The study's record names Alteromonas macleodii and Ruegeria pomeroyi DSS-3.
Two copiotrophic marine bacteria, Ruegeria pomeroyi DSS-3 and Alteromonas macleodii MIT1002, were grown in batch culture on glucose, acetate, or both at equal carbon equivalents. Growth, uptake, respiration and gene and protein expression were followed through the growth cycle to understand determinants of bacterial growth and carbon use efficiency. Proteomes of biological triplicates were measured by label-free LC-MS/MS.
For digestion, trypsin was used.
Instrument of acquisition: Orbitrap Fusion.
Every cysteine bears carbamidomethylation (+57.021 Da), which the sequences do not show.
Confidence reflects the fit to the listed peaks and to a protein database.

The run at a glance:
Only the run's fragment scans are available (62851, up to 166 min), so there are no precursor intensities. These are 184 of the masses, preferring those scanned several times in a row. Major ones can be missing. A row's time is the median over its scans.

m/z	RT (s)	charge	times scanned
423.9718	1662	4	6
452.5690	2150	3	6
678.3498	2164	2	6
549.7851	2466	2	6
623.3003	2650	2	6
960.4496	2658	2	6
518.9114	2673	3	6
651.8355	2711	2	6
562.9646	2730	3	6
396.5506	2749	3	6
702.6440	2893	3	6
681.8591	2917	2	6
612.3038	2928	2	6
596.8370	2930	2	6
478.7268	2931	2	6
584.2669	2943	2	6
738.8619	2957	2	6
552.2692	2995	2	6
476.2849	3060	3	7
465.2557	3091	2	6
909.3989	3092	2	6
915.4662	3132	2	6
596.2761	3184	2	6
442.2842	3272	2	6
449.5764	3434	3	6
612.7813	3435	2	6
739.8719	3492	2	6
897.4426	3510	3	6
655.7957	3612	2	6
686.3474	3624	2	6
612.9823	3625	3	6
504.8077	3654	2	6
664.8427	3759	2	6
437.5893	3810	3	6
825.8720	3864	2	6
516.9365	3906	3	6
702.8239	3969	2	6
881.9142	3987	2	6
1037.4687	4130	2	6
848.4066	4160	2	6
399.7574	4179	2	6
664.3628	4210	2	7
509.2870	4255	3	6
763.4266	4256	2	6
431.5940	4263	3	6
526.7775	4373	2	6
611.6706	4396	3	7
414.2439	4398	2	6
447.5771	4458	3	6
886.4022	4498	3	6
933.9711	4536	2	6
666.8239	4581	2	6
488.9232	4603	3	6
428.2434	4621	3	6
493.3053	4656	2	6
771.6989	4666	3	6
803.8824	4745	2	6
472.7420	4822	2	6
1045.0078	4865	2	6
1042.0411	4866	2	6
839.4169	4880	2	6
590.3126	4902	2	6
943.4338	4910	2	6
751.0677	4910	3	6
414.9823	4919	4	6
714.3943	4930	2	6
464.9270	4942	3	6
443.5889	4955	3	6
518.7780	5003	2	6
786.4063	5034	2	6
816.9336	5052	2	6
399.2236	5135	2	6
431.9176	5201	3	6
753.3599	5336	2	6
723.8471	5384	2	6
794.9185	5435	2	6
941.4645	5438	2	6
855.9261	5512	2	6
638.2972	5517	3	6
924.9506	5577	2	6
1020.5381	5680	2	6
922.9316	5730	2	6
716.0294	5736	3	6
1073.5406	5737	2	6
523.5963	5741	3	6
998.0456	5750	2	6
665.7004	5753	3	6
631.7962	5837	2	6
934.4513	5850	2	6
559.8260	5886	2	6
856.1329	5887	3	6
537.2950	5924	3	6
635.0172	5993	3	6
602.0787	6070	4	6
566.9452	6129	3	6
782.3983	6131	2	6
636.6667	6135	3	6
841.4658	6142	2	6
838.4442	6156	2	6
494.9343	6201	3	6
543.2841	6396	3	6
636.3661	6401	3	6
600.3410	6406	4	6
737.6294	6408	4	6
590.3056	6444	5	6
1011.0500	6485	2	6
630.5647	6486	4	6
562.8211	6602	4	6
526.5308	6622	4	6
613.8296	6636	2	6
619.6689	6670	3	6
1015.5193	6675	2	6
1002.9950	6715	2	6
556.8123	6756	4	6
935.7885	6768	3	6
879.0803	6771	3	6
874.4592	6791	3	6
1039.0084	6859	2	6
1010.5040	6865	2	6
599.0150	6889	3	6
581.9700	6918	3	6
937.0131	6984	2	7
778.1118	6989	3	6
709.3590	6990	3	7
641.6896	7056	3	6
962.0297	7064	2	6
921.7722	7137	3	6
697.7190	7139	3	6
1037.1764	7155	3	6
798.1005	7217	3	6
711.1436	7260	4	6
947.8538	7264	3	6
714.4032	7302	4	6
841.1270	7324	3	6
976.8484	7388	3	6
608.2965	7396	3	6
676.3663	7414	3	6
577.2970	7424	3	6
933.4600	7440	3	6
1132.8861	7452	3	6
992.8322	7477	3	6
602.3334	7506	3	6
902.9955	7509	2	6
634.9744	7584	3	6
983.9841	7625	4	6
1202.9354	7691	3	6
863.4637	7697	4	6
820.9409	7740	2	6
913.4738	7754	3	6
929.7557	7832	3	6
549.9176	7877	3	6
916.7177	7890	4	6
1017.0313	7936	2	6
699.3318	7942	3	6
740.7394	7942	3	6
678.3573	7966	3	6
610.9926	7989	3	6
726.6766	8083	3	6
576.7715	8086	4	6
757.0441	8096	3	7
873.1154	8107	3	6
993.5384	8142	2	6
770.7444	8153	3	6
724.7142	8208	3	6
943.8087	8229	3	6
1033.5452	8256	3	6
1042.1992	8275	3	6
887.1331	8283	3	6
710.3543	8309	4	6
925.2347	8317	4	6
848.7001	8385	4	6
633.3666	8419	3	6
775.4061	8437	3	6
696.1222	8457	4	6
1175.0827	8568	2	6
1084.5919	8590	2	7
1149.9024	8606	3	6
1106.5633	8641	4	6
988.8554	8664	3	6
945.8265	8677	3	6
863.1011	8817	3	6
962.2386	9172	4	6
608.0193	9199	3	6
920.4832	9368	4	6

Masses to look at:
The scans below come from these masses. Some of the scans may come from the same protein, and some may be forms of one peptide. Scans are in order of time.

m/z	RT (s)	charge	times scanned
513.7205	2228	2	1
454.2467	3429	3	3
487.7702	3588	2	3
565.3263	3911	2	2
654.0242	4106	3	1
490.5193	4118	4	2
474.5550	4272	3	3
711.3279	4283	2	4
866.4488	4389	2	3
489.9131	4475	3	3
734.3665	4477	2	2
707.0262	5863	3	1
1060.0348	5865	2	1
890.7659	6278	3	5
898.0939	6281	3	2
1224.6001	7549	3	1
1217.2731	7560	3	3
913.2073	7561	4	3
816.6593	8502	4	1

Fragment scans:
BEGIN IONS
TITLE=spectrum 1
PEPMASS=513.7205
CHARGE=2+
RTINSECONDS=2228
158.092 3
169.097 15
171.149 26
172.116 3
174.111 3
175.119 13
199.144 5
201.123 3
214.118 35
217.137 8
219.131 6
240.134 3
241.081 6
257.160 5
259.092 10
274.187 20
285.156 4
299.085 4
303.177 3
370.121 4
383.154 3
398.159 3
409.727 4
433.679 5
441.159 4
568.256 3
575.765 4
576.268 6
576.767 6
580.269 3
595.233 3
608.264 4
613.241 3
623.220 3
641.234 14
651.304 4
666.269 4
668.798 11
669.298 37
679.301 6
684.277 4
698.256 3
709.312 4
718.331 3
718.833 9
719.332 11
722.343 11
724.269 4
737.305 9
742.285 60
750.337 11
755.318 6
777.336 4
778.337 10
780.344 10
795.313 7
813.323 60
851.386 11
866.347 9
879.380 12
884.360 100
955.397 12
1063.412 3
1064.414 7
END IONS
Suggested sequence: AAAATEAAAEE with a sodium ion in place of a proton (+21.982 Da) (unlocalised), probable
From: Small ribosomal subunit protein bS16 (rpsP, Q5LNF2)
Identified fragments: {"b3": 214.118, "a4": 257.160, "y2-H2O": 259.092, "b4": 285.156, "a7": 580.269, "b7": 608.264, "y6": 641.234, "a8": 651.304, "b8": 679.301, "a9": 722.343, "y7-H2O": 724.269, "y7": 742.285, "b9": 750.337, "y8-H2O": 795.313, "y8": 813.323, "a10": 851.386, "y9-H2O": 866.347, "b10": 879.380, "y9": 884.360, "y10": 955.397}

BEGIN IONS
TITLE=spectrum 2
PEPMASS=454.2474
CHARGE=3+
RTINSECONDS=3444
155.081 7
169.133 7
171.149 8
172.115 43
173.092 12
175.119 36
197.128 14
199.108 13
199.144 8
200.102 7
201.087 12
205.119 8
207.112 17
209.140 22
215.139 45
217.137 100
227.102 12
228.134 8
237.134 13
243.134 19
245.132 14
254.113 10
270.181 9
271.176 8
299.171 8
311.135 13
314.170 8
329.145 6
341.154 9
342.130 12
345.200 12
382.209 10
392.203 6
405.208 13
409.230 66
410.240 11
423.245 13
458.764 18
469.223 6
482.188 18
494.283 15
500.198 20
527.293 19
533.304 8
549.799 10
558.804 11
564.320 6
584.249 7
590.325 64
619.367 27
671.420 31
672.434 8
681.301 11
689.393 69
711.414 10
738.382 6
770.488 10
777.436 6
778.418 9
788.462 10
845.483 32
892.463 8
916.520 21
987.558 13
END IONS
Suggested sequence: MLEAAGVVGKTER, secure
From: Small ribosomal subunit protein bS16 (rpsP, Q5LNF2)
Identified fragments: {"internal VV-CO": 171.149, "internal EA-CO": 173.092, "y1": 175.119, "internal VV": 199.144, "internal AAG": 200.102, "internal EA": 201.087, "a2": 217.137, "internal AGV": 228.134, "b2": 245.132, "internal AAGV": 299.171, "internal LEA": 314.170, "internal EAAG": 329.145, "y6^2": 345.200, "y3": 405.208, "y8^2": 423.245, "y9^2": 458.764, "y10^2": 494.283, "y4": 533.304, "y11-H2O^2": 549.799, "y11^2": 558.804, "y5": 590.325, "y6": 689.393, "y7": 788.462, "y8": 845.483, "y9": 916.520, "y10": 987.558}
Apparently also in the isolation window: ELPEDGTPLPHR [z=3] - b2 243.134, y3 409.230, y5 619.367, y7 777.436, y8 892.463

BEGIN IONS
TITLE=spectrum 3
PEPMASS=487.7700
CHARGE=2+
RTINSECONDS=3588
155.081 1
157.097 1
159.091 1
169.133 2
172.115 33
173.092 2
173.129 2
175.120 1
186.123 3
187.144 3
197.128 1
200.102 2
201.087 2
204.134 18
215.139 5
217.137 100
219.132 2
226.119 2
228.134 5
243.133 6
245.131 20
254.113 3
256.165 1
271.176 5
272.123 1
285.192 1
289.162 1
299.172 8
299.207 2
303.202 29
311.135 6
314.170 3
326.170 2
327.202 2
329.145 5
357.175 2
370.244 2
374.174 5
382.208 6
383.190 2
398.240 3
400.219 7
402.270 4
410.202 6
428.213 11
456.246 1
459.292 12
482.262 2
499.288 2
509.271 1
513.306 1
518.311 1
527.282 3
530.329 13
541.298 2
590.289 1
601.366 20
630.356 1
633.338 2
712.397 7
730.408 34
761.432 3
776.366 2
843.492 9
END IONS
Against scan 2, the neutral mass is about 386.19 Da lighter. The peaks in common include that scan's b2. Shifted by that mass: scan 2's y5 to 204.134 (y2 here), y6 to 303.202 (y3 here), y7 to 402.270 (y4 here), y8 to 459.292 (y5 here), y9 to 530.329 (y6 here).
Suggested sequence: MLEAAGVVGK, secure
From: Small ribosomal subunit protein bS16 (rpsP, Q5LNF2)
Identified fragments: {"internal GV": 157.097, "internal EA-CO": 173.092, "y2-H2O": 186.123, "internal AAG": 200.102, "internal EA": 201.087, "y2": 204.134, "internal LE-CO": 215.139, "a2": 217.137, "internal AGV": 228.134, "internal LE": 243.133, "b2": 245.131, "internal EAA-H2O": 254.113, "internal GVV": 256.165, "internal EAA": 272.123, "y3-H2O": 285.192, "internal AAGV": 299.172, "y3": 303.202, "internal LEA": 314.170, "internal AGVV": 327.202, "internal EAAG": 329.145, "b3": 374.174, "y4": 402.270, "y5": 459.292, "y6-NH3": 513.306, "y6": 530.329, "y7": 601.366, "y8-H2O": 712.397, "y8": 730.408, "y9": 843.492}

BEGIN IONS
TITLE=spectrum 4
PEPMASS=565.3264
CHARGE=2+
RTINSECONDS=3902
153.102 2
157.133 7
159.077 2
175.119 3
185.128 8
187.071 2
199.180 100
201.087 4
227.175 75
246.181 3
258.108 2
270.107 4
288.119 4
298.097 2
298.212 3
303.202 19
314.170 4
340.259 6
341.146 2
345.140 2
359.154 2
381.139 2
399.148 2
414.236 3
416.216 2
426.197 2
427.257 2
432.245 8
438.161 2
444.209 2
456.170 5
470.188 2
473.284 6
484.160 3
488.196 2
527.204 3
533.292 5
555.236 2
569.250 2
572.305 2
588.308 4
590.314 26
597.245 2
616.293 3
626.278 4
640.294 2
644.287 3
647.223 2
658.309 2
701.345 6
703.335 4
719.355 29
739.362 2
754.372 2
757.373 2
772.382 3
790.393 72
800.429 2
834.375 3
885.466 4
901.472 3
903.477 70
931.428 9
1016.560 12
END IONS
Suggested sequence: ILIAEGTEGVK, secure
From: Pyruvate dehydrogenase E1 component subunit beta (pdhB, Q5LR88)
Identified fragments: {"internal IA-CO": 157.133, "internal GT": 159.077, "internal IA": 185.128, "internal EG": 187.071, "a2": 199.180, "internal AE": 201.087, "b2": 227.175, "y2": 246.181, "internal AEG": 258.108, "internal EGT-H2O": 270.107, "internal EGT": 288.119, "internal LIA": 298.212, "y3": 303.202, "internal IAE": 314.170, "b3": 340.259, "internal GTEG": 345.140, "internal AEGT": 359.154, "y4-H2O": 414.236, "internal LIAE": 427.257, "y4": 432.245, "y5": 533.292, "y6-H2O": 572.305, "y6": 590.314, "y7-H2O": 701.345, "y7": 719.355, "y8-H2O": 772.382, "y8": 790.393, "y9-H2O": 885.466, "y9": 903.477, "y10": 1016.560}
Apparently also in the isolation window: YGECHLPMDDAQVR [z=3] - y1 175.119, y4 473.284, y5 588.308, b5 647.223, y6 703.335, y7 834.375, y8 931.428

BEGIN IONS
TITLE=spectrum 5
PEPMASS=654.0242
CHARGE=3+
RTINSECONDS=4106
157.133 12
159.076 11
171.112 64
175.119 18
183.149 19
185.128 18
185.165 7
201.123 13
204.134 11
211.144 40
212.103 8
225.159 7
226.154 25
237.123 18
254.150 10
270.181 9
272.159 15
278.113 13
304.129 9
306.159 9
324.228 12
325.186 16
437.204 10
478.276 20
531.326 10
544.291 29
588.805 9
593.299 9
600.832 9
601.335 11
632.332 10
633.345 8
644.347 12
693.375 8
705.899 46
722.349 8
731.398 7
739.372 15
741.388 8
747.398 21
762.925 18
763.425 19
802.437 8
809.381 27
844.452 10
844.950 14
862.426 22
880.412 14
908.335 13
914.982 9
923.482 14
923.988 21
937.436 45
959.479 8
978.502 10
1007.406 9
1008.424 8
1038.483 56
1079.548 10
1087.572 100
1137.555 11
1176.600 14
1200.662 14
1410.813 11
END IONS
Suggested sequence: LGTYNPLLPKDSEERVK picked at isotope +1, secure
From: Small ribosomal subunit protein bS16 (rpsP, Q5LNF2)
Identified fragments: {"b2": 171.112, "b3-H2O": 254.150, "b3": 272.159, "internal PLL": 324.228, "internal NPL": 325.186, "y4": 531.326, "y9^2": 544.291, "y10^2": 600.832, "y10^2 M+1": 601.335, "y12^2": 705.899, "b7-H2O": 741.388, "y6": 747.398, "y13^2": 762.925, "y13^2 M+1": 763.425, "y14^2": 844.452, "y14^2 M+1": 844.950, "y7": 862.426, "y16-NH3^2": 914.982, "y16^2": 923.482, "y16^2 M+1": 923.988, "y9": 1087.572, "y10": 1200.662}

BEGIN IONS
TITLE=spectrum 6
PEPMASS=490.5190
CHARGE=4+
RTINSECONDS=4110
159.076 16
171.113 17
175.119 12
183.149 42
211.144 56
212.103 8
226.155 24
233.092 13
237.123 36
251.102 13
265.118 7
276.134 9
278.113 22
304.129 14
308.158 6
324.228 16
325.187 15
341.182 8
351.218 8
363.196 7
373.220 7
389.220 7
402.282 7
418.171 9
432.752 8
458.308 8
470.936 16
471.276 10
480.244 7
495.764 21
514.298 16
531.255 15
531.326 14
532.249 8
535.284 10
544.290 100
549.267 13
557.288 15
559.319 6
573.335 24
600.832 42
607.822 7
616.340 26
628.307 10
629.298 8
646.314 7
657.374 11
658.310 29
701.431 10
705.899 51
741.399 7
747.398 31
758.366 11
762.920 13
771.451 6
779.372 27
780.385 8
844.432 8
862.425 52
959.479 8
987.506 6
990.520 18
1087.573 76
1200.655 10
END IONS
Suggested sequence: LGTYNPLLPKDSEERVK, secure
From: Small ribosomal subunit protein bS16 (rpsP, Q5LNF2)
Identified fragments: {"internal GT": 159.076, "b2": 171.113, "internal PL-CO": 183.149, "internal PL": 211.144, "internal NP": 212.103, "internal PK": 226.155, "internal TY-CO": 237.123, "internal TY": 265.118, "internal YN": 278.113, "internal PLL": 324.228, "internal NPL": 325.187, "internal PKD": 341.182, "y9^3": 363.196, "y3": 402.282, "y12^3": 470.936, "y8^2": 495.764, "y4-NH3": 514.298, "b5-H2O": 531.255, "y4": 531.326, "y9-H2O^2": 535.284, "y9^2": 544.290, "b5": 549.267, "y10^2": 600.832, "b6-H2O": 628.307, "b6-NH3": 629.298, "b6": 646.314, "y11^2": 657.374, "y12^2": 705.899, "b7-H2O": 741.399, "y6": 747.398, "y13^2": 762.920, "y7": 862.425, "y8": 990.520, "y9": 1087.573, "y10": 1200.655}

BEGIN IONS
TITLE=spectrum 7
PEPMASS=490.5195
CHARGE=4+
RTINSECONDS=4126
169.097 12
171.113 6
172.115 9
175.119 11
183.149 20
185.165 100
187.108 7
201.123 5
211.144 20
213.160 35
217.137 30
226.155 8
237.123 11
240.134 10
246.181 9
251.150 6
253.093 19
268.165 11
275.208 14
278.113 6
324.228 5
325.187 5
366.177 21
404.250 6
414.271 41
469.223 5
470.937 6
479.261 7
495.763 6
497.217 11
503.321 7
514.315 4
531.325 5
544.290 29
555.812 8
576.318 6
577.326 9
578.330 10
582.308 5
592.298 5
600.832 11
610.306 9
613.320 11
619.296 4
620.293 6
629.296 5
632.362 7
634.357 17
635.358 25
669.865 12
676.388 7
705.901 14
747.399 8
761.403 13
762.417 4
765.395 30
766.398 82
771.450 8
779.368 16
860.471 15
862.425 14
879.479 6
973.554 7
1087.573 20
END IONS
Same precursor as scan 6 and at about the same time. The peaks in common include that scan's y6, y7, y8^2, y9, y9^2, y10^2, y12^2 and y12^3.
Suggested sequence: LGTYNPLLPKDSEERVK, probable
From: Small ribosomal subunit protein bS16 (rpsP, Q5LNF2)
Identified fragments: {"b2": 171.113, "y2": 246.181, "y12^3": 470.937, "y8^2": 495.763, "y4": 531.325, "y9^2": 544.290, "y10^2": 600.832, "b6-NH3": 629.296, "y12^2": 705.901, "y6": 747.399, "y7": 862.425, "y9": 1087.573}
Apparently also in the isolation window: MIDHIVEEVEKK [z=3] - y2 275.208, y3 404.250, b4 497.217, y4 503.321, b5 610.306, y5 632.362, y6 761.403, y7 860.471, y8 973.554

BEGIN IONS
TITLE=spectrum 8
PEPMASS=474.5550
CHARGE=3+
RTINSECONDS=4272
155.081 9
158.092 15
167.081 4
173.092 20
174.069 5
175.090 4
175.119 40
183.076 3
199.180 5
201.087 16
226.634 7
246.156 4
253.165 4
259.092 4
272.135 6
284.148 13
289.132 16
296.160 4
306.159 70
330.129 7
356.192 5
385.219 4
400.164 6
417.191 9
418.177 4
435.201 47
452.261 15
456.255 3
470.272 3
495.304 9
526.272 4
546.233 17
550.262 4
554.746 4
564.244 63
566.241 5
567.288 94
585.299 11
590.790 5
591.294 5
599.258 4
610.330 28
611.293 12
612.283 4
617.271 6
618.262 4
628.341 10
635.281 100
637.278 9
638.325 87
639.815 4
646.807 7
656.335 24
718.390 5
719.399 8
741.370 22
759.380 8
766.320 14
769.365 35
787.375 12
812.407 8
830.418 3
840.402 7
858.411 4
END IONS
Suggested sequence: EALRDAMAEEMR, secure
From: Pyruvate dehydrogenase E1 component subunit beta (pdhB, Q5LR88)
Identified fragments: {"y1-NH3": 158.092, "a2": 173.092, "y1": 175.119, "b2-H2O": 183.076, "b2": 201.087, "b4-H2O^2": 226.634, "internal EE": 259.092, "internal RD": 272.135, "b5-H2O^2": 284.148, "y2-NH3": 289.132, "b3-H2O": 296.160, "y2": 306.159, "internal AEE": 330.129, "internal LRD": 385.219, "y3-H2O": 417.191, "y3-NH3": 418.177, "y3": 435.201, "b4-H2O": 452.261, "internal ALRD": 456.255, "b4": 470.272, "y4-H2O": 546.233, "y9^2": 554.746, "y4": 564.244, "b5-H2O": 567.288, "b5": 585.299, "y10^2": 611.293, "y5-H2O": 617.271, "a6": 628.341, "y5": 635.281, "b6-H2O": 638.325, "y11^2": 646.807, "b6": 656.335, "a7": 759.380, "y6": 766.320, "b7-H2O": 769.365, "b7": 787.375, "a8": 830.418, "b8-H2O": 840.402, "b8": 858.411}

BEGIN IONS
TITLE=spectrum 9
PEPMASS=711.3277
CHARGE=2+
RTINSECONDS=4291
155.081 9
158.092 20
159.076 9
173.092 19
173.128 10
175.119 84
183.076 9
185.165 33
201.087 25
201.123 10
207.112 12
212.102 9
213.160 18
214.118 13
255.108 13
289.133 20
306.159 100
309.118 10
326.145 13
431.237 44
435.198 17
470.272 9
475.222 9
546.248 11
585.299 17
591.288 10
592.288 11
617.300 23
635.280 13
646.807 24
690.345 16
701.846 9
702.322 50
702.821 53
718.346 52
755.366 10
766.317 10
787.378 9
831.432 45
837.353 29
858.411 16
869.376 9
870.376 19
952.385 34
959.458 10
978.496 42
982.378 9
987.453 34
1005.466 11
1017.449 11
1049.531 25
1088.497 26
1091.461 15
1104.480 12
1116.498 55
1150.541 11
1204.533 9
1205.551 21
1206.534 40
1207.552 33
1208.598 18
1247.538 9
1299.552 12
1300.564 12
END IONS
The same neutral mass as scan 8, in a different charge state and at about the same time. Recurring here: that scan's b7, b8, y1, y2, y3, y5, y6 and y11^2.
Suggested sequence: EALRDAMAEEMR, secure
From: Pyruvate dehydrogenase E1 component subunit beta (pdhB, Q5LR88)
Identified fragments: {"y1-NH3": 158.092, "a2": 173.092, "y1": 175.119, "b2-H2O": 183.076, "b2": 201.087, "y2-NH3": 289.133, "y2": 306.159, "y3": 435.198, "b4": 470.272, "b5": 585.299, "y5": 635.280, "y11^2": 646.807, "precursor-H2O^2": 702.322, "precursor-NH3^2": 702.821, "y6": 766.317, "b7": 787.378, "y7": 837.353, "b8": 858.411, "y8": 952.385, "a9": 959.458, "b9": 987.453, "a10": 1088.497, "y9-NH3": 1091.461, "b10": 1116.498, "y10-NH3": 1204.533, "b11": 1247.538}
Apparently also in the isolation window: VNGTAFLTADGQAR [z=2] - b2 214.118, y4 431.237, y6 617.300, y7 718.346, y8 831.432, y9 978.496, y10 1049.531

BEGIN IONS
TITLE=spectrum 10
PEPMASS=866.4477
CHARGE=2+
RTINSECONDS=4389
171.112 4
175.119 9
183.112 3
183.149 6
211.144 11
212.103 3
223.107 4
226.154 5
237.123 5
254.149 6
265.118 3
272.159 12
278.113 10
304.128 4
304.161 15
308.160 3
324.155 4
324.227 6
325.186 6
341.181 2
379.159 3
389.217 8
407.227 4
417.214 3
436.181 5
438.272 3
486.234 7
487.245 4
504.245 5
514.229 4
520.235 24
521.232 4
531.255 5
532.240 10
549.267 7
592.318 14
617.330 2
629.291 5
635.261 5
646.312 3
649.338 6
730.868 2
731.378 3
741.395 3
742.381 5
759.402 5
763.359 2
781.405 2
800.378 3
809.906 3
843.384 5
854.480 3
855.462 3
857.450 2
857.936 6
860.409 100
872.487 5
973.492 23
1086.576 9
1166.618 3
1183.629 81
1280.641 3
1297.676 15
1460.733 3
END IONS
Relative to scan 6, the neutral mass is about 227.17 Da lighter. Recurring here: that scan's b2, b5 and b6. Shifted by that mass: that scan's y3 to 175.119 (y1 here), y4 to 304.161 (y2 here), y6 to 520.235 (y4 here), y7 to 635.261 (y5 here), y8 to 763.359 (y6 here).
Suggested sequence: LGTYNPLLPKDSEER, secure
From: Small ribosomal subunit protein bS16 (rpsP, Q5LNF2)
Identified fragments: {"b2": 171.112, "y1": 175.119, "internal PL-CO": 183.149, "internal PL": 211.144, "internal NP": 212.103, "internal PK": 226.154, "internal TY-CO": 237.123, "b3-H2O": 254.149, "internal TY": 265.118, "b3": 272.159, "internal YN": 278.113, "y2": 304.161, "internal PLL": 324.227, "internal NPL": 325.186, "internal PKD": 341.181, "internal TYN": 379.159, "b4-H2O": 417.214, "internal GTYN": 436.181, "internal NPLL": 438.272, "y8^2": 487.245, "y4": 520.235, "b5-H2O": 531.255, "b5-NH3": 532.240, "b5": 549.267, "y10^2": 592.318, "b6-NH3": 629.291, "y5": 635.261, "b6": 646.312, "y11^2": 649.338, "y12^2": 730.868, "b7-H2O": 741.395, "b7-NH3": 742.381, "b7": 759.402, "y6": 763.359, "y14^2": 809.906, "y7-NH3": 843.384, "b8-H2O": 854.480, "b8-NH3": 855.462, "precursor-NH3^2": 857.936, "y7": 860.409, "b8": 872.487, "y8": 973.492, "y9": 1086.576, "y10": 1183.629, "y11-NH3": 1280.641, "y11": 1297.676, "y12": 1460.733}

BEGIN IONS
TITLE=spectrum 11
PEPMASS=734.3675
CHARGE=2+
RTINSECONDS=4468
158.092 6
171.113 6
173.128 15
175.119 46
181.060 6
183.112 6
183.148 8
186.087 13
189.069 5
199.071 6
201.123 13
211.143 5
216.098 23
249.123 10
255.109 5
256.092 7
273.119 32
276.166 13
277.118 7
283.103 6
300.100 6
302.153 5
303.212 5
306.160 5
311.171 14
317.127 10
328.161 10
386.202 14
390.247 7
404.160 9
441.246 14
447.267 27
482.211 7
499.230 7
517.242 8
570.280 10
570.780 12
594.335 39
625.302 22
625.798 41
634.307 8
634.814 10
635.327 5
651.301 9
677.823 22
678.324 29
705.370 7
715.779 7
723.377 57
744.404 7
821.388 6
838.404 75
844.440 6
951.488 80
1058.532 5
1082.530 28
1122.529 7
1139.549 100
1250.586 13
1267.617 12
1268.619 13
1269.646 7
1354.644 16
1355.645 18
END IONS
Suggested sequence: ISQGMLDEFGSKR, secure
From: Pyruvate dehydrogenase E1 component subunit beta (pdhB, Q5LR88)
Identified fragments: {"y1-NH3": 158.092, "a2": 173.128, "y1": 175.119, "b2-H2O": 183.112, "internal QG": 186.087, "internal GM": 189.069, "b2": 201.123, "internal SQ": 216.098, "internal EF-CO": 249.123, "internal SQG-H2O": 255.109, "internal SQG": 273.119, "internal EF": 277.118, "internal GML": 302.153, "y2": 303.212, "b3-H2O": 311.171, "internal QGM": 317.127, "b4": 386.202, "y3": 390.247, "internal SQGM": 404.160, "y4": 447.267, "b5-H2O": 499.230, "b5": 517.242, "y10^2": 570.280, "y10^2 M+1": 570.780, "y5": 594.335, "y11-H2O^2": 625.302, "y11-NH3^2": 625.798, "y11^2": 634.307, "y11^2 M+1": 634.814, "y12^2": 677.823, "y12^2 M+1": 678.324, "y6-H2O": 705.370, "y6": 723.377, "y7": 838.404, "y8": 951.488, "y9": 1082.530, "y10-NH3": 1122.529, "y10": 1139.549, "y11-NH3": 1250.586, "y11": 1267.617, "y11 M+1": 1268.619, "y12": 1354.644, "y12 M+1": 1355.645}

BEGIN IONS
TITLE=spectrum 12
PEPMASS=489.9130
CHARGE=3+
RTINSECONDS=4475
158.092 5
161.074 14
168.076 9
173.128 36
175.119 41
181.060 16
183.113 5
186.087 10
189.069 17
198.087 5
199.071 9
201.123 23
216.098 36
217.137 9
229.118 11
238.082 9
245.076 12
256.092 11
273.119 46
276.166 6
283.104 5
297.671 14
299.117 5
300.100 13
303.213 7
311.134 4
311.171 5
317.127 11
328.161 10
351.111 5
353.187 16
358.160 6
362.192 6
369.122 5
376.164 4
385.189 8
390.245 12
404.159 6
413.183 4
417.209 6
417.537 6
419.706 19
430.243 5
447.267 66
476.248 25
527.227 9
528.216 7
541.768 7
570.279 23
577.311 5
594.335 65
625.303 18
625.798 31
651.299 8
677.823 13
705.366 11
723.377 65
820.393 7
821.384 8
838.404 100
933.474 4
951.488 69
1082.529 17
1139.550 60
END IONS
The same neutral mass as scan 11, at another charge and at about the same time. Shared peaks include scan 11's y5, y6, y7, y8, y9, y10, y10^2 and y12^2.
Suggested sequence: ISQGMLDEFGSKR, secure
From: Pyruvate dehydrogenase E1 component subunit beta (pdhB, Q5LR88)
Identified fragments: {"y1-NH3": 158.092, "internal GM-CO": 161.074, "a2": 173.128, "y1": 175.119, "b2-H2O": 183.113, "internal QG": 186.087, "internal GM": 189.069, "internal SQ-H2O": 198.087, "b2": 201.123, "internal SQ": 216.098, "internal LD": 229.118, "internal DE": 245.076, "internal SQG": 273.119, "y5^2": 297.671, "y2": 303.213, "b3-H2O": 311.171, "internal QGM": 317.127, "y6-H2O^2": 353.187, "internal LDE": 358.160, "y6^2": 362.192, "y3": 390.245, "internal SQGM": 404.159, "y7^2": 419.706, "y4-NH3": 430.243, "y4": 447.267, "y8^2": 476.248, "y9^2": 541.768, "y10^2": 570.279, "y5-NH3": 577.311, "y5": 594.335, "y11-H2O^2": 625.303, "y11-NH3^2": 625.798, "y12^2": 677.823, "y6-H2O": 705.366, "y6": 723.377, "y7-H2O": 820.393, "y7-NH3": 821.384, "y7": 838.404, "y8-H2O": 933.474, "y8": 951.488, "y9": 1082.529, "y10": 1139.550}

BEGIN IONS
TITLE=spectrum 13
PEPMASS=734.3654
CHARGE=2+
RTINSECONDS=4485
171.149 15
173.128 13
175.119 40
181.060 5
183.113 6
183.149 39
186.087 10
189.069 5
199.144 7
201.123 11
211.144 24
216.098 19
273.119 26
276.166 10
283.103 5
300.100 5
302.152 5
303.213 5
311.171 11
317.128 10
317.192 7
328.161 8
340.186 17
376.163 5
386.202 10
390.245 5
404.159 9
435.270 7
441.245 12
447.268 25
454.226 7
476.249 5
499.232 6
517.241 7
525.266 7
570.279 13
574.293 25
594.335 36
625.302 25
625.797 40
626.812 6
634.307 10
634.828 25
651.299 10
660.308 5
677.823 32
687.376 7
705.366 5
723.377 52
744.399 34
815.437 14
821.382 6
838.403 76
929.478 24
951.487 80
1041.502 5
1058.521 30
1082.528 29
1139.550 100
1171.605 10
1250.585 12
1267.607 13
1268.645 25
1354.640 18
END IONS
Same neutral mass as scan 12, in a different charge state and at about the same time. Recurring here: scan 12's y6, y7, y8, y8^2, y9, y10, y10^2 and y12^2.
Suggested sequence: ISQGMLDEFGSKR, secure
From: Pyruvate dehydrogenase E1 component subunit beta (pdhB, Q5LR88)
Identified fragments: {"a2": 173.128, "y1": 175.119, "b2-H2O": 183.113, "internal QG": 186.087, "internal GM": 189.069, "b2": 201.123, "internal SQ": 216.098, "internal SQG": 273.119, "internal GML": 302.152, "y2": 303.213, "b3-H2O": 311.171, "internal QGM": 317.128, "b4": 386.202, "y3": 390.245, "internal SQGM": 404.159, "y4": 447.268, "y8^2": 476.249, "b5-H2O": 499.232, "b5": 517.241, "y10^2": 570.279, "y5": 594.335, "y11-H2O^2": 625.302, "y11-NH3^2": 625.797, "y11^2": 634.307, "y12^2": 677.823, "y6-H2O": 705.366, "y6": 723.377, "y7-NH3": 821.382, "y7": 838.403, "y8": 951.487, "y9": 1082.528, "y10": 1139.550, "y11-NH3": 1250.585, "y11": 1267.607, "y12": 1354.640}
Apparently also in the isolation window: VVPLENAGLGAEAAR [z=2] - b2 199.144, y3 317.192, y6 574.293, y7 687.376, y8 744.399, y9 815.437, y10 929.478, y11 1058.521, y12 1171.605

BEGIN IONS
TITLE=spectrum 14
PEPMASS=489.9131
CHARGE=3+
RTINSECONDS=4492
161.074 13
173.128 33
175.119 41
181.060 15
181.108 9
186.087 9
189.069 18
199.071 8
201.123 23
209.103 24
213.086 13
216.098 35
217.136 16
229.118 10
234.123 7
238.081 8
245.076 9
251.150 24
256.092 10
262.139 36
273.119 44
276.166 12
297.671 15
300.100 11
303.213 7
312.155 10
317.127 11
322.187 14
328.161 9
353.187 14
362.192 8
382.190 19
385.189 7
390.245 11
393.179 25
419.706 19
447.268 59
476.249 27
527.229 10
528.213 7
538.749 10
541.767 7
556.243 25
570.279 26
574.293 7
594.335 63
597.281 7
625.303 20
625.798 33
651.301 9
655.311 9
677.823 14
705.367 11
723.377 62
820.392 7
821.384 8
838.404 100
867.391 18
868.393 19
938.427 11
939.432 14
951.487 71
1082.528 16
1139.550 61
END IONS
Same precursor as scan 12 and at about the same time. The peaks in common include that scan's y7^2, y8, y8^2, y9, y9^2, y10, y10^2 and y12^2.
Suggested sequence: ISQGMLDEFGSKR, secure
From: Pyruvate dehydrogenase E1 component subunit beta (pdhB, Q5LR88)
Identified fragments: {"internal GM-CO": 161.074, "a2": 173.128, "y1": 175.119, "internal QG": 186.087, "internal GM": 189.069, "b2": 201.123, "internal SQ": 216.098, "internal LD": 229.118, "internal DE": 245.076, "internal SQG": 273.119, "y5^2": 297.671, "y2": 303.213, "b3-NH3": 312.155, "internal QGM": 317.127, "y6-H2O^2": 353.187, "y6^2": 362.192, "y3": 390.245, "y7^2": 419.706, "y4": 447.268, "y8^2": 476.249, "y9^2": 541.767, "y10^2": 570.279, "y5": 594.335, "y11-H2O^2": 625.303, "y11-NH3^2": 625.798, "y12^2": 677.823, "y6-H2O": 705.367, "y6": 723.377, "y7-H2O": 820.392, "y7-NH3": 821.384, "y7": 838.404, "y8": 951.487, "y9": 1082.528, "y10": 1139.550}
Apparently also in the isolation window: GSMLHAPDVYMDK [z=3] - y2 262.139, y3 393.179, y4 556.243, b6 597.281, y5 655.311, y7 867.391, y8 938.427

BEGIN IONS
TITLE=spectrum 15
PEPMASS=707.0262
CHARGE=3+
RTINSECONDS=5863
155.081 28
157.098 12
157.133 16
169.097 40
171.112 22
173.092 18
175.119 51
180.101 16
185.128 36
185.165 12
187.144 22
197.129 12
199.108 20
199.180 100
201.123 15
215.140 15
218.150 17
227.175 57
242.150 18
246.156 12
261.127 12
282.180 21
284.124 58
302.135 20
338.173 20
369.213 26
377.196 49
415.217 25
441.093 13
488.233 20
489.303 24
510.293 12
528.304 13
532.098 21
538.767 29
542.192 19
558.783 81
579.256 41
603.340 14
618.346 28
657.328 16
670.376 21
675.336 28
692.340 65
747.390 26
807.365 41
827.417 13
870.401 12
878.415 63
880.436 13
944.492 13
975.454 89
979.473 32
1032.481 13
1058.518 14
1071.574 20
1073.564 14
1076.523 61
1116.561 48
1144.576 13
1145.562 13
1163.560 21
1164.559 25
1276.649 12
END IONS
Suggested sequence: ATEILM[Oxidation]PALSPTMEEGTLAK, secure
From: Pyruvate dehydrogenase E1 component subunit beta (pdhB, Q5LR88)
Identified fragments: {"b2-H2O": 155.081, "b2": 173.092, "y2-NH3": 201.123, "y2": 218.150, "internal PAL": 282.180, "b3-H2O": 284.124, "b3": 302.135, "internal PALS": 369.213, "b4": 415.217, "y5": 489.303, "b5-H2O": 510.293, "b5": 528.304, "y10^2": 538.767, "y6": 618.346, "b6-H2O": 657.328, "b6": 675.336, "y7": 747.390, "y8": 878.415, "y9": 979.473, "y10-H2O": 1058.518, "y10": 1076.523, "y11-H2O": 1145.562, "y11": 1163.560, "y11 M+1": 1164.559, "y12": 1276.649}

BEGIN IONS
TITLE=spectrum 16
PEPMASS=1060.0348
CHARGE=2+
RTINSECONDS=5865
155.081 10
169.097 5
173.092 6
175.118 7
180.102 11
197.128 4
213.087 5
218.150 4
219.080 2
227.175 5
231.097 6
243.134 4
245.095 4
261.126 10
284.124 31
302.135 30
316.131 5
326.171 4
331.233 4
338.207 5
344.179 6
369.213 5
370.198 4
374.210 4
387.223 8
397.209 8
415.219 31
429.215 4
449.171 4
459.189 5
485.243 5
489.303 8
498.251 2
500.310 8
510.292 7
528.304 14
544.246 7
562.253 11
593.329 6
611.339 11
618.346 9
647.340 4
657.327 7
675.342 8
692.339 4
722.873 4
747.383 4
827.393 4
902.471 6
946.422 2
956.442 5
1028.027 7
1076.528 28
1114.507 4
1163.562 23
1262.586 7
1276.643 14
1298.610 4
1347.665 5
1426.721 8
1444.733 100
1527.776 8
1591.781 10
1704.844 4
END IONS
The same neutral mass as scan 15, at another charge and at about the same time. The peaks in common include that scan's b6, y2, y5, y6, y7, y10, y11 and y12.
Suggested sequence: ATEILM[Oxidation]PALSPTMEEGTLAK, secure
From: Pyruvate dehydrogenase E1 component subunit beta (pdhB, Q5LR88)
Identified fragments: {"b2-H2O": 155.081, "internal PA": 169.097, "b2": 173.092, "internal TE-H2O": 213.087, "y2": 218.150, "internal IL": 227.175, "internal TE": 231.097, "internal EI": 243.134, "internal M[Oxidation]P": 245.095, "internal LM[Oxidation]": 261.126, "b3-H2O": 284.124, "b3": 302.135, "internal M[Oxidation]PA": 316.131, "internal TEI-H2O": 326.171, "y3": 331.233, "internal TEI": 344.179, "internal PALS": 369.213, "internal ILM[Oxidation]": 374.210, "a4": 387.223, "b4-H2O": 397.209, "b4": 415.219, "internal LM[Oxidation]PA": 429.215, "internal PTME": 459.189, "y5": 489.303, "a5": 500.310, "b5-H2O": 510.292, "b5": 528.304, "b6-CH4SO": 611.339, "y6": 618.346, "a6": 647.340, "b6-H2O": 657.327, "b6": 675.342, "y14^2": 722.873, "y7": 747.383, "y10": 1076.528, "y11": 1163.562, "y12": 1276.643, "y14-H2O": 1426.721, "y14": 1444.733, "y15-CH4SO": 1527.776, "y15": 1591.781, "y16": 1704.844}

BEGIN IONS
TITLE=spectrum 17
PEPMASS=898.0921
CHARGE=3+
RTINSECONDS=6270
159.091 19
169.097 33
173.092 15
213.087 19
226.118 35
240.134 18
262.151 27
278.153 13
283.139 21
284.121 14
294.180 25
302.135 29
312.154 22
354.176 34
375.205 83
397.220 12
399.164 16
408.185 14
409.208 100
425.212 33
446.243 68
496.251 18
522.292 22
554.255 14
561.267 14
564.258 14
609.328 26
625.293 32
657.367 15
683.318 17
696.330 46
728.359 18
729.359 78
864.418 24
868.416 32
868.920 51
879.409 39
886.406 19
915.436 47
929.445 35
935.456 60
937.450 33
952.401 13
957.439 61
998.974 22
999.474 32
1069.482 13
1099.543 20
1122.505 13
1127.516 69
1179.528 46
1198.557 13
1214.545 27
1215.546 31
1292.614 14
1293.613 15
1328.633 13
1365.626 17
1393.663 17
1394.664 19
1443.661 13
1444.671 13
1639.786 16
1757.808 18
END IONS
Suggested sequence: APQGAAEAPAAPPVDLSPDWPADAPMK, carrying a sodium ion in place of a proton (+21.982 Da) at an undetermined site, probable
From: Pyruvate dehydrogenase E1 component subunit beta (pdhB, Q5LR88)
Identified fragments: {"imm. W": 159.091, "b2": 169.097, "internal PD": 213.087, "internal PQ": 226.118, "internal APA": 240.134, "y2": 278.153, "internal PQG": 283.139, "internal PAD": 284.121, "internal PPV": 294.180, "b4": 354.176, "y3": 375.205, "a5": 397.220, "internal PDW": 399.164, "b5-NH3": 408.185, "b5": 425.212, "y4": 446.243, "b6": 496.251, "internal PQGAAE": 554.255, "y5": 561.267, "y10^2": 564.258, "b7": 625.293, "b8": 696.330, "y7": 729.359, "b10": 864.418, "y16^2": 879.409, "y8": 915.436, "b11": 935.456, "y19^2": 998.974, "y19^2 M+1": 999.474, "y10": 1127.516, "y24^2": 1198.557, "y11": 1214.545, "y11 M+1": 1215.546, "b15": 1365.626, "y16": 1757.808}

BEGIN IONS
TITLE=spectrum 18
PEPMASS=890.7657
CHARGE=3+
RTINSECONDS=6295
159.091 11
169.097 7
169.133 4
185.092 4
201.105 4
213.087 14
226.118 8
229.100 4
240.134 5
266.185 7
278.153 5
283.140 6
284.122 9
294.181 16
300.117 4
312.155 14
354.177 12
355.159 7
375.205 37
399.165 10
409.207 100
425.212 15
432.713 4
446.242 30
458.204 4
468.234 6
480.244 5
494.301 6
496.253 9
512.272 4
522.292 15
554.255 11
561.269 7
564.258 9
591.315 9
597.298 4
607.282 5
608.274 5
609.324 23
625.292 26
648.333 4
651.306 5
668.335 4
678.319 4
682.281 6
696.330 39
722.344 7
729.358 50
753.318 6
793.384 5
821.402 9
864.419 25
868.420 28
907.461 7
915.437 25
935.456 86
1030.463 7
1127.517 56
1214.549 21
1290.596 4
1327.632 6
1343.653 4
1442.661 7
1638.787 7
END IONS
Compared with scan 17, the neutral mass is about 21.98 Da lighter. Recurring here: scan 17's y3, y4, y5, y7, y8, y10, y10^2 and y11. Moved by the same mass, divided by the ion's charge: that scan's b15 to 1343.653, y16^2 to 868.420.
Suggested sequence: APQGAAEAPAAPPVDLSPDWPADAPMK, secure
From: Pyruvate dehydrogenase E1 component subunit beta (pdhB, Q5LR88)
Identified fragments: {"imm. W": 159.091, "b2": 169.097, "internal SP": 185.092, "internal PM-CO": 201.105, "internal PD": 213.087, "internal PQ": 226.118, "internal PM": 229.100, "internal APA": 240.134, "y2": 278.153, "internal PQG": 283.140, "internal PAD": 284.122, "internal PPV": 294.181, "internal SPD": 300.117, "internal PVD": 312.155, "b4": 354.177, "internal PADA": 355.159, "y3": 375.205, "internal PDW": 399.165, "internal PPVD": 409.207, "b5": 425.212, "y4": 446.242, "b6": 496.253, "internal PVDLS": 512.272, "internal PPVDL": 522.292, "internal PQGAAE": 554.255, "y5": 561.269, "y10^2": 564.258, "a7": 597.298, "b7-H2O": 607.282, "internal PPVDLS": 609.324, "b7": 625.292, "a8": 668.335, "b8-H2O": 678.319, "internal PDWPAD": 682.281, "b8": 696.330, "y7": 729.358, "b9": 793.384, "b10": 864.419, "y16^2": 868.420, "a11": 907.461, "y8": 915.437, "b11": 935.456, "y9": 1030.463, "y10": 1127.517, "y11": 1214.549, "y12": 1327.632, "b15": 1343.653, "y13": 1442.661, "y15": 1638.787}

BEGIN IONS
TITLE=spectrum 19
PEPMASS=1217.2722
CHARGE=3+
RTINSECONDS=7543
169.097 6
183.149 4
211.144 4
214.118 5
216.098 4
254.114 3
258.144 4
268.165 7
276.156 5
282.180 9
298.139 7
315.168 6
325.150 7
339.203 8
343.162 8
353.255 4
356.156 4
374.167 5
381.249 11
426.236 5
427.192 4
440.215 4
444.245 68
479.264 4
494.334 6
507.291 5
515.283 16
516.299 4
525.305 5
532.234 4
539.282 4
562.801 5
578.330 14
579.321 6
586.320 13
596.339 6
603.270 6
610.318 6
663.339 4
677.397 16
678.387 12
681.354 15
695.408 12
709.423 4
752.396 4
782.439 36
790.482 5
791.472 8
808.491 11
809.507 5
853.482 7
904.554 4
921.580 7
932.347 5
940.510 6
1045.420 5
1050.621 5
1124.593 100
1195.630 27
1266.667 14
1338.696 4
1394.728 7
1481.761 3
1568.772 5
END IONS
Suggested sequence: VNTPIAVLLEDGESADDIASASSGAAAPSSAPVAAPAEK, secure
From: Pyruvate dehydrogenase E1 component subunit beta (pdhB, Q5LR88)
Identified fragments: {"internal AP": 169.097, "internal PI-CO": 183.149, "internal PI": 211.144, "b2": 214.118, "internal NT": 216.098, "y5^2": 258.144, "internal APV": 268.165, "y2": 276.156, "internal PIA": 282.180, "b3-NH3": 298.139, "b3": 315.168, "internal APVA": 339.203, "internal APSS": 343.162, "internal PIAV": 381.249, "y4-H2O": 426.236, "internal PSSAP": 440.215, "y4": 444.245, "internal PIAVL": 494.334, "b5-H2O": 507.291, "y5": 515.283, "b5": 525.305, "internal PSSAPV": 539.282, "y12^2": 562.801, "b6-H2O": 578.330, "y6": 586.320, "b6": 596.339, "b7-H2O": 677.397, "b7-NH3": 678.387, "b7": 695.408, "y8": 782.439, "b8-H2O": 790.482, "b8-NH3": 791.472, "b8": 808.491, "y9": 853.482, "b9-NH3": 904.554, "b9": 921.580, "y10": 940.510, "b10": 1050.621, "y12": 1124.593, "y13": 1195.630, "y14": 1266.667, "y16": 1394.728, "y17": 1481.761}

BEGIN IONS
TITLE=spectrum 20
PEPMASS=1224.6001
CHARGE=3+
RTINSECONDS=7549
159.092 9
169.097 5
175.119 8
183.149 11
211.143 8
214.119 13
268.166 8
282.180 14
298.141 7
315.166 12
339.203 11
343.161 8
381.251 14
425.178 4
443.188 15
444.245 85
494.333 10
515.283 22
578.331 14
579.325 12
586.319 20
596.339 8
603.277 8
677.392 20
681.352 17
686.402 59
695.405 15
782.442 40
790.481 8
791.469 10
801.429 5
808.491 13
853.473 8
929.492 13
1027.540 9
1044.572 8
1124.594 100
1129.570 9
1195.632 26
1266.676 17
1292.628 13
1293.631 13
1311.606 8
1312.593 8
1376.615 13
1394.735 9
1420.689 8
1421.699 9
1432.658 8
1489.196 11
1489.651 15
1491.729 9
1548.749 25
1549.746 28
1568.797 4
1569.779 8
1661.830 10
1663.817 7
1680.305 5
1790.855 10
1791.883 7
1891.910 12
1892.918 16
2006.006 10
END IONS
Suggested sequence: VNTPIAVLLEDGESADDIASASSGAAAPSSAPVAAPAEK plus a sodium ion in place of a proton (+21.982 Da), site not determined, uncertain
From: Pyruvate dehydrogenase E1 component subunit beta (pdhB, Q5LR88), if the peptide is right
Identified fragments: {"internal AP": 169.097, "internal PI-CO": 183.149, "internal PI": 211.143, "b2": 214.119, "internal APV": 268.166, "internal PIA": 282.180, "b3-NH3": 298.141, "b3": 315.166, "internal APVA": 339.203, "internal APSS": 343.161, "internal PIAV": 381.251, "y4": 444.245, "internal PIAVL": 494.333, "y5": 515.283, "b6-H2O": 578.331, "y6": 586.319, "b6": 596.339, "b7-H2O": 677.392, "b7": 695.405, "y8": 782.442, "b8-H2O": 790.481, "b8-NH3": 791.469, "b8": 808.491, "y9": 853.473, "y11": 1027.540, "y12": 1124.594, "y13": 1195.632, "y14": 1266.676, "y16": 1394.735, "y31^2": 1432.658, "y32^2": 1489.196, "y18": 1568.797}

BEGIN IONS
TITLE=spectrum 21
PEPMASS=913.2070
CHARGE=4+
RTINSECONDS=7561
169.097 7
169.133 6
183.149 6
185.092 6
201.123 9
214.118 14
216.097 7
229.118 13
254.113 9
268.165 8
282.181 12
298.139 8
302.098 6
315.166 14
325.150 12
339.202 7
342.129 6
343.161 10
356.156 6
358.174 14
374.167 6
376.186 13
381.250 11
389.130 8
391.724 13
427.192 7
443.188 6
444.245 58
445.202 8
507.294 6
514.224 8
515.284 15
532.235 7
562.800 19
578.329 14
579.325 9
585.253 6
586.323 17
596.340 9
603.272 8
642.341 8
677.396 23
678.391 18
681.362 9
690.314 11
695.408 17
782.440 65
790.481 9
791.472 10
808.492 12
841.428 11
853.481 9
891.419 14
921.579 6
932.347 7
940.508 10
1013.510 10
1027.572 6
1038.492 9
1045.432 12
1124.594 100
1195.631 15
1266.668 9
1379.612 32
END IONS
The same neutral mass as scan 19, at another charge and at about the same time. The peaks in common include that scan's y6, y8, y9, y10, y12, y12^2, y13 and y14.
Suggested sequence: VNTPIAVLLEDGESADDIASASSGAAAPSSAPVAAPAEK, probable
From: Pyruvate dehydrogenase E1 component subunit beta (pdhB, Q5LR88)
Identified fragments: {"internal AP": 169.097, "internal PS": 185.092, "b2": 214.118, "internal NT": 216.097, "internal APV": 268.165, "internal PIA": 282.181, "b3-NH3": 298.139, "internal EDG": 302.098, "b3": 315.166, "internal APVA": 339.202, "internal APSS": 343.161, "internal PIAV": 381.250, "internal DGES": 389.130, "y8^2": 391.724, "y4": 444.245, "b5-H2O": 507.294, "y5": 515.284, "y12^2": 562.800, "b6-H2O": 578.329, "y6": 586.323, "b6": 596.340, "b7-H2O": 677.396, "b7": 695.408, "y8": 782.440, "b8-H2O": 790.481, "b8-NH3": 791.472, "b8": 808.492, "y9": 853.481, "b9": 921.579, "y10": 940.508, "y23^2": 1013.510, "y12": 1124.594, "y13": 1195.631, "y14": 1266.668}
Apparently also in the isolation window: EVFAPEDFPEDFLDR [z=2] - b2 229.118, b3 376.186, y7 891.419, y8 1038.492, y11 1379.612

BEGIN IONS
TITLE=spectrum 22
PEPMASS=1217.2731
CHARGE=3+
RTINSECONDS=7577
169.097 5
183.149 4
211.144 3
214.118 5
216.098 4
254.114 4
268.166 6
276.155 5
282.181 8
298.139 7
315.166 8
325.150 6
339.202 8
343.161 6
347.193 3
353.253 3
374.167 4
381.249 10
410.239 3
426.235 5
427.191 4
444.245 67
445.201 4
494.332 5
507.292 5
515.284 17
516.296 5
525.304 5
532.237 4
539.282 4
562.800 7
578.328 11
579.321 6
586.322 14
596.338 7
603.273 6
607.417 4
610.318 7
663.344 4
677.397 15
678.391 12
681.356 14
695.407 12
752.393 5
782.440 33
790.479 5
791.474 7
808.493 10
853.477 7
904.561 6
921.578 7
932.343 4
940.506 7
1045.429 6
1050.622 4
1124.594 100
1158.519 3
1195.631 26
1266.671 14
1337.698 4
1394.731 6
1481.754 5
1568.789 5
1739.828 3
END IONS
Same neutral mass as scan 21, at another charge and at about the same time. The peaks in common include scan 21's y6, y8, y9, y10, y12, y12^2, y13 and y14.
Suggested sequence: VNTPIAVLLEDGESADDIASASSGAAAPSSAPVAAPAEK, secure
From: Pyruvate dehydrogenase E1 component subunit beta (pdhB, Q5LR88)
Identified fragments: {"internal AP": 169.097, "internal PI-CO": 183.149, "internal PI": 211.144, "b2": 214.118, "internal NT": 216.098, "internal APV": 268.166, "y2": 276.155, "internal PIA": 282.181, "b3-NH3": 298.139, "b3": 315.166, "internal APVA": 339.202, "internal APSS": 343.161, "y3": 347.193, "internal PIAV": 381.249, "y4-H2O": 426.235, "y4": 444.245, "internal PIAVL": 494.332, "b5-H2O": 507.292, "y5": 515.284, "b5": 525.304, "internal PSSAPV": 539.282, "y12^2": 562.800, "b6-H2O": 578.328, "y6": 586.322, "b6": 596.338, "internal PIAVLL": 607.417, "b7-H2O": 677.397, "b7": 695.407, "y8": 782.440, "b8-H2O": 790.479, "b8-NH3": 791.474, "b8": 808.493, "y9": 853.477, "b9": 921.578, "y10": 940.506, "b10": 1050.622, "y12": 1124.594, "y13": 1195.631, "y14": 1266.671, "y15": 1337.698, "y16": 1394.731, "y17": 1481.754, "y18": 1568.789, "b17": 1739.828}

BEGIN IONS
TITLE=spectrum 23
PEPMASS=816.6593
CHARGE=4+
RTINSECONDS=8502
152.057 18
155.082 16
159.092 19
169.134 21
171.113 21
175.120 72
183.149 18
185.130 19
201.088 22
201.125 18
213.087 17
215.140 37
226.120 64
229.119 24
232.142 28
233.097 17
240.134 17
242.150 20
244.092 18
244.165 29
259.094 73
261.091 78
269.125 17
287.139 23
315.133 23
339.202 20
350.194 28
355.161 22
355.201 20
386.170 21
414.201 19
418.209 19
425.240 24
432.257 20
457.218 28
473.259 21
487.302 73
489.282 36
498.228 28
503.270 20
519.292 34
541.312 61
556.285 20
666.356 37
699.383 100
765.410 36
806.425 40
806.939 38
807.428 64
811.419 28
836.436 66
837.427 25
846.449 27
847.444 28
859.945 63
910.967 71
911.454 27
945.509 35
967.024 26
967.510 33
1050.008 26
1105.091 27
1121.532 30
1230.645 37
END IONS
Suggested sequence: unknown

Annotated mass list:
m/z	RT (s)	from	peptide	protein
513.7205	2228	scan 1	AAAATEAAAEE with a sodium ion in place of a proton (+21.982 Da); the site is not settled	rpsP
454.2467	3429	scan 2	MLEAAGVVGKTER	rpsP
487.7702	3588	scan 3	MLEAAGVVGK	rpsP
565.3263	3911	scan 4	ILIAEGTEGVK	pdhB
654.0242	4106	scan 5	LGTYNPLLPKDSEERVK picked at isotope +1	rpsP
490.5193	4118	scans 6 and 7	LGTYNPLLPKDSEERVK	rpsP
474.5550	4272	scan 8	EALRDAMAEEMR	pdhB
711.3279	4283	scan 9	EALRDAMAEEMR	pdhB
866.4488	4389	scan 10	LGTYNPLLPKDSEER	rpsP
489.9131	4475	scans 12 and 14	ISQGMLDEFGSKR	pdhB
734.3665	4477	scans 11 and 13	ISQGMLDEFGSKR	pdhB
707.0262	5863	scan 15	ATEILM[Oxidation]PALSPTMEEGTLAK	pdhB
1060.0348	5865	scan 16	ATEILM[Oxidation]PALSPTMEEGTLAK	pdhB
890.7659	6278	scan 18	APQGAAEAPAAPPVDLSPDWPADAPMK	pdhB
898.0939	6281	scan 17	APQGAAEAPAAPPVDLSPDWPADAPMK plus a sodium ion in place of a proton (+21.982 Da), site not determined	pdhB
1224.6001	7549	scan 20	VNTPIAVLLEDGESADDIASASSGAAAPSSAPVAAPAEK plus a sodium ion in place of a proton (+21.982 Da), site not determined (only a guess)	pdhB, if the peptide is right
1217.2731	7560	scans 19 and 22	VNTPIAVLLEDGESADDIASASSGAAAPSSAPVAAPAEK	pdhB
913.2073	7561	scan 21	VNTPIAVLLEDGESADDIASASSGAAAPSSAPVAAPAEK	pdhB
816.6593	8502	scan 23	unassigned	-

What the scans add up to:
- Scans 1, 2, 3, 5, 6, 7 and 10: 5 peptides of Small ribosomal subunit protein bS16 (rpsP, Q5LNF2). These scans cover residues 37-53, 76-88 and 111-121 of its 121 residues.
- Scans 4, 8, 9, 11, 12, 13, 14, 15, 16, 17, 18, 19, 21 and 22: 6 peptides of Pyruvate dehydrogenase E1 component subunit beta (pdhB, Q5LR88). These scans cover residues 2-21, 59-135, 141-152 and 173-185 of its 459 residues. Scan 20 may belong here too.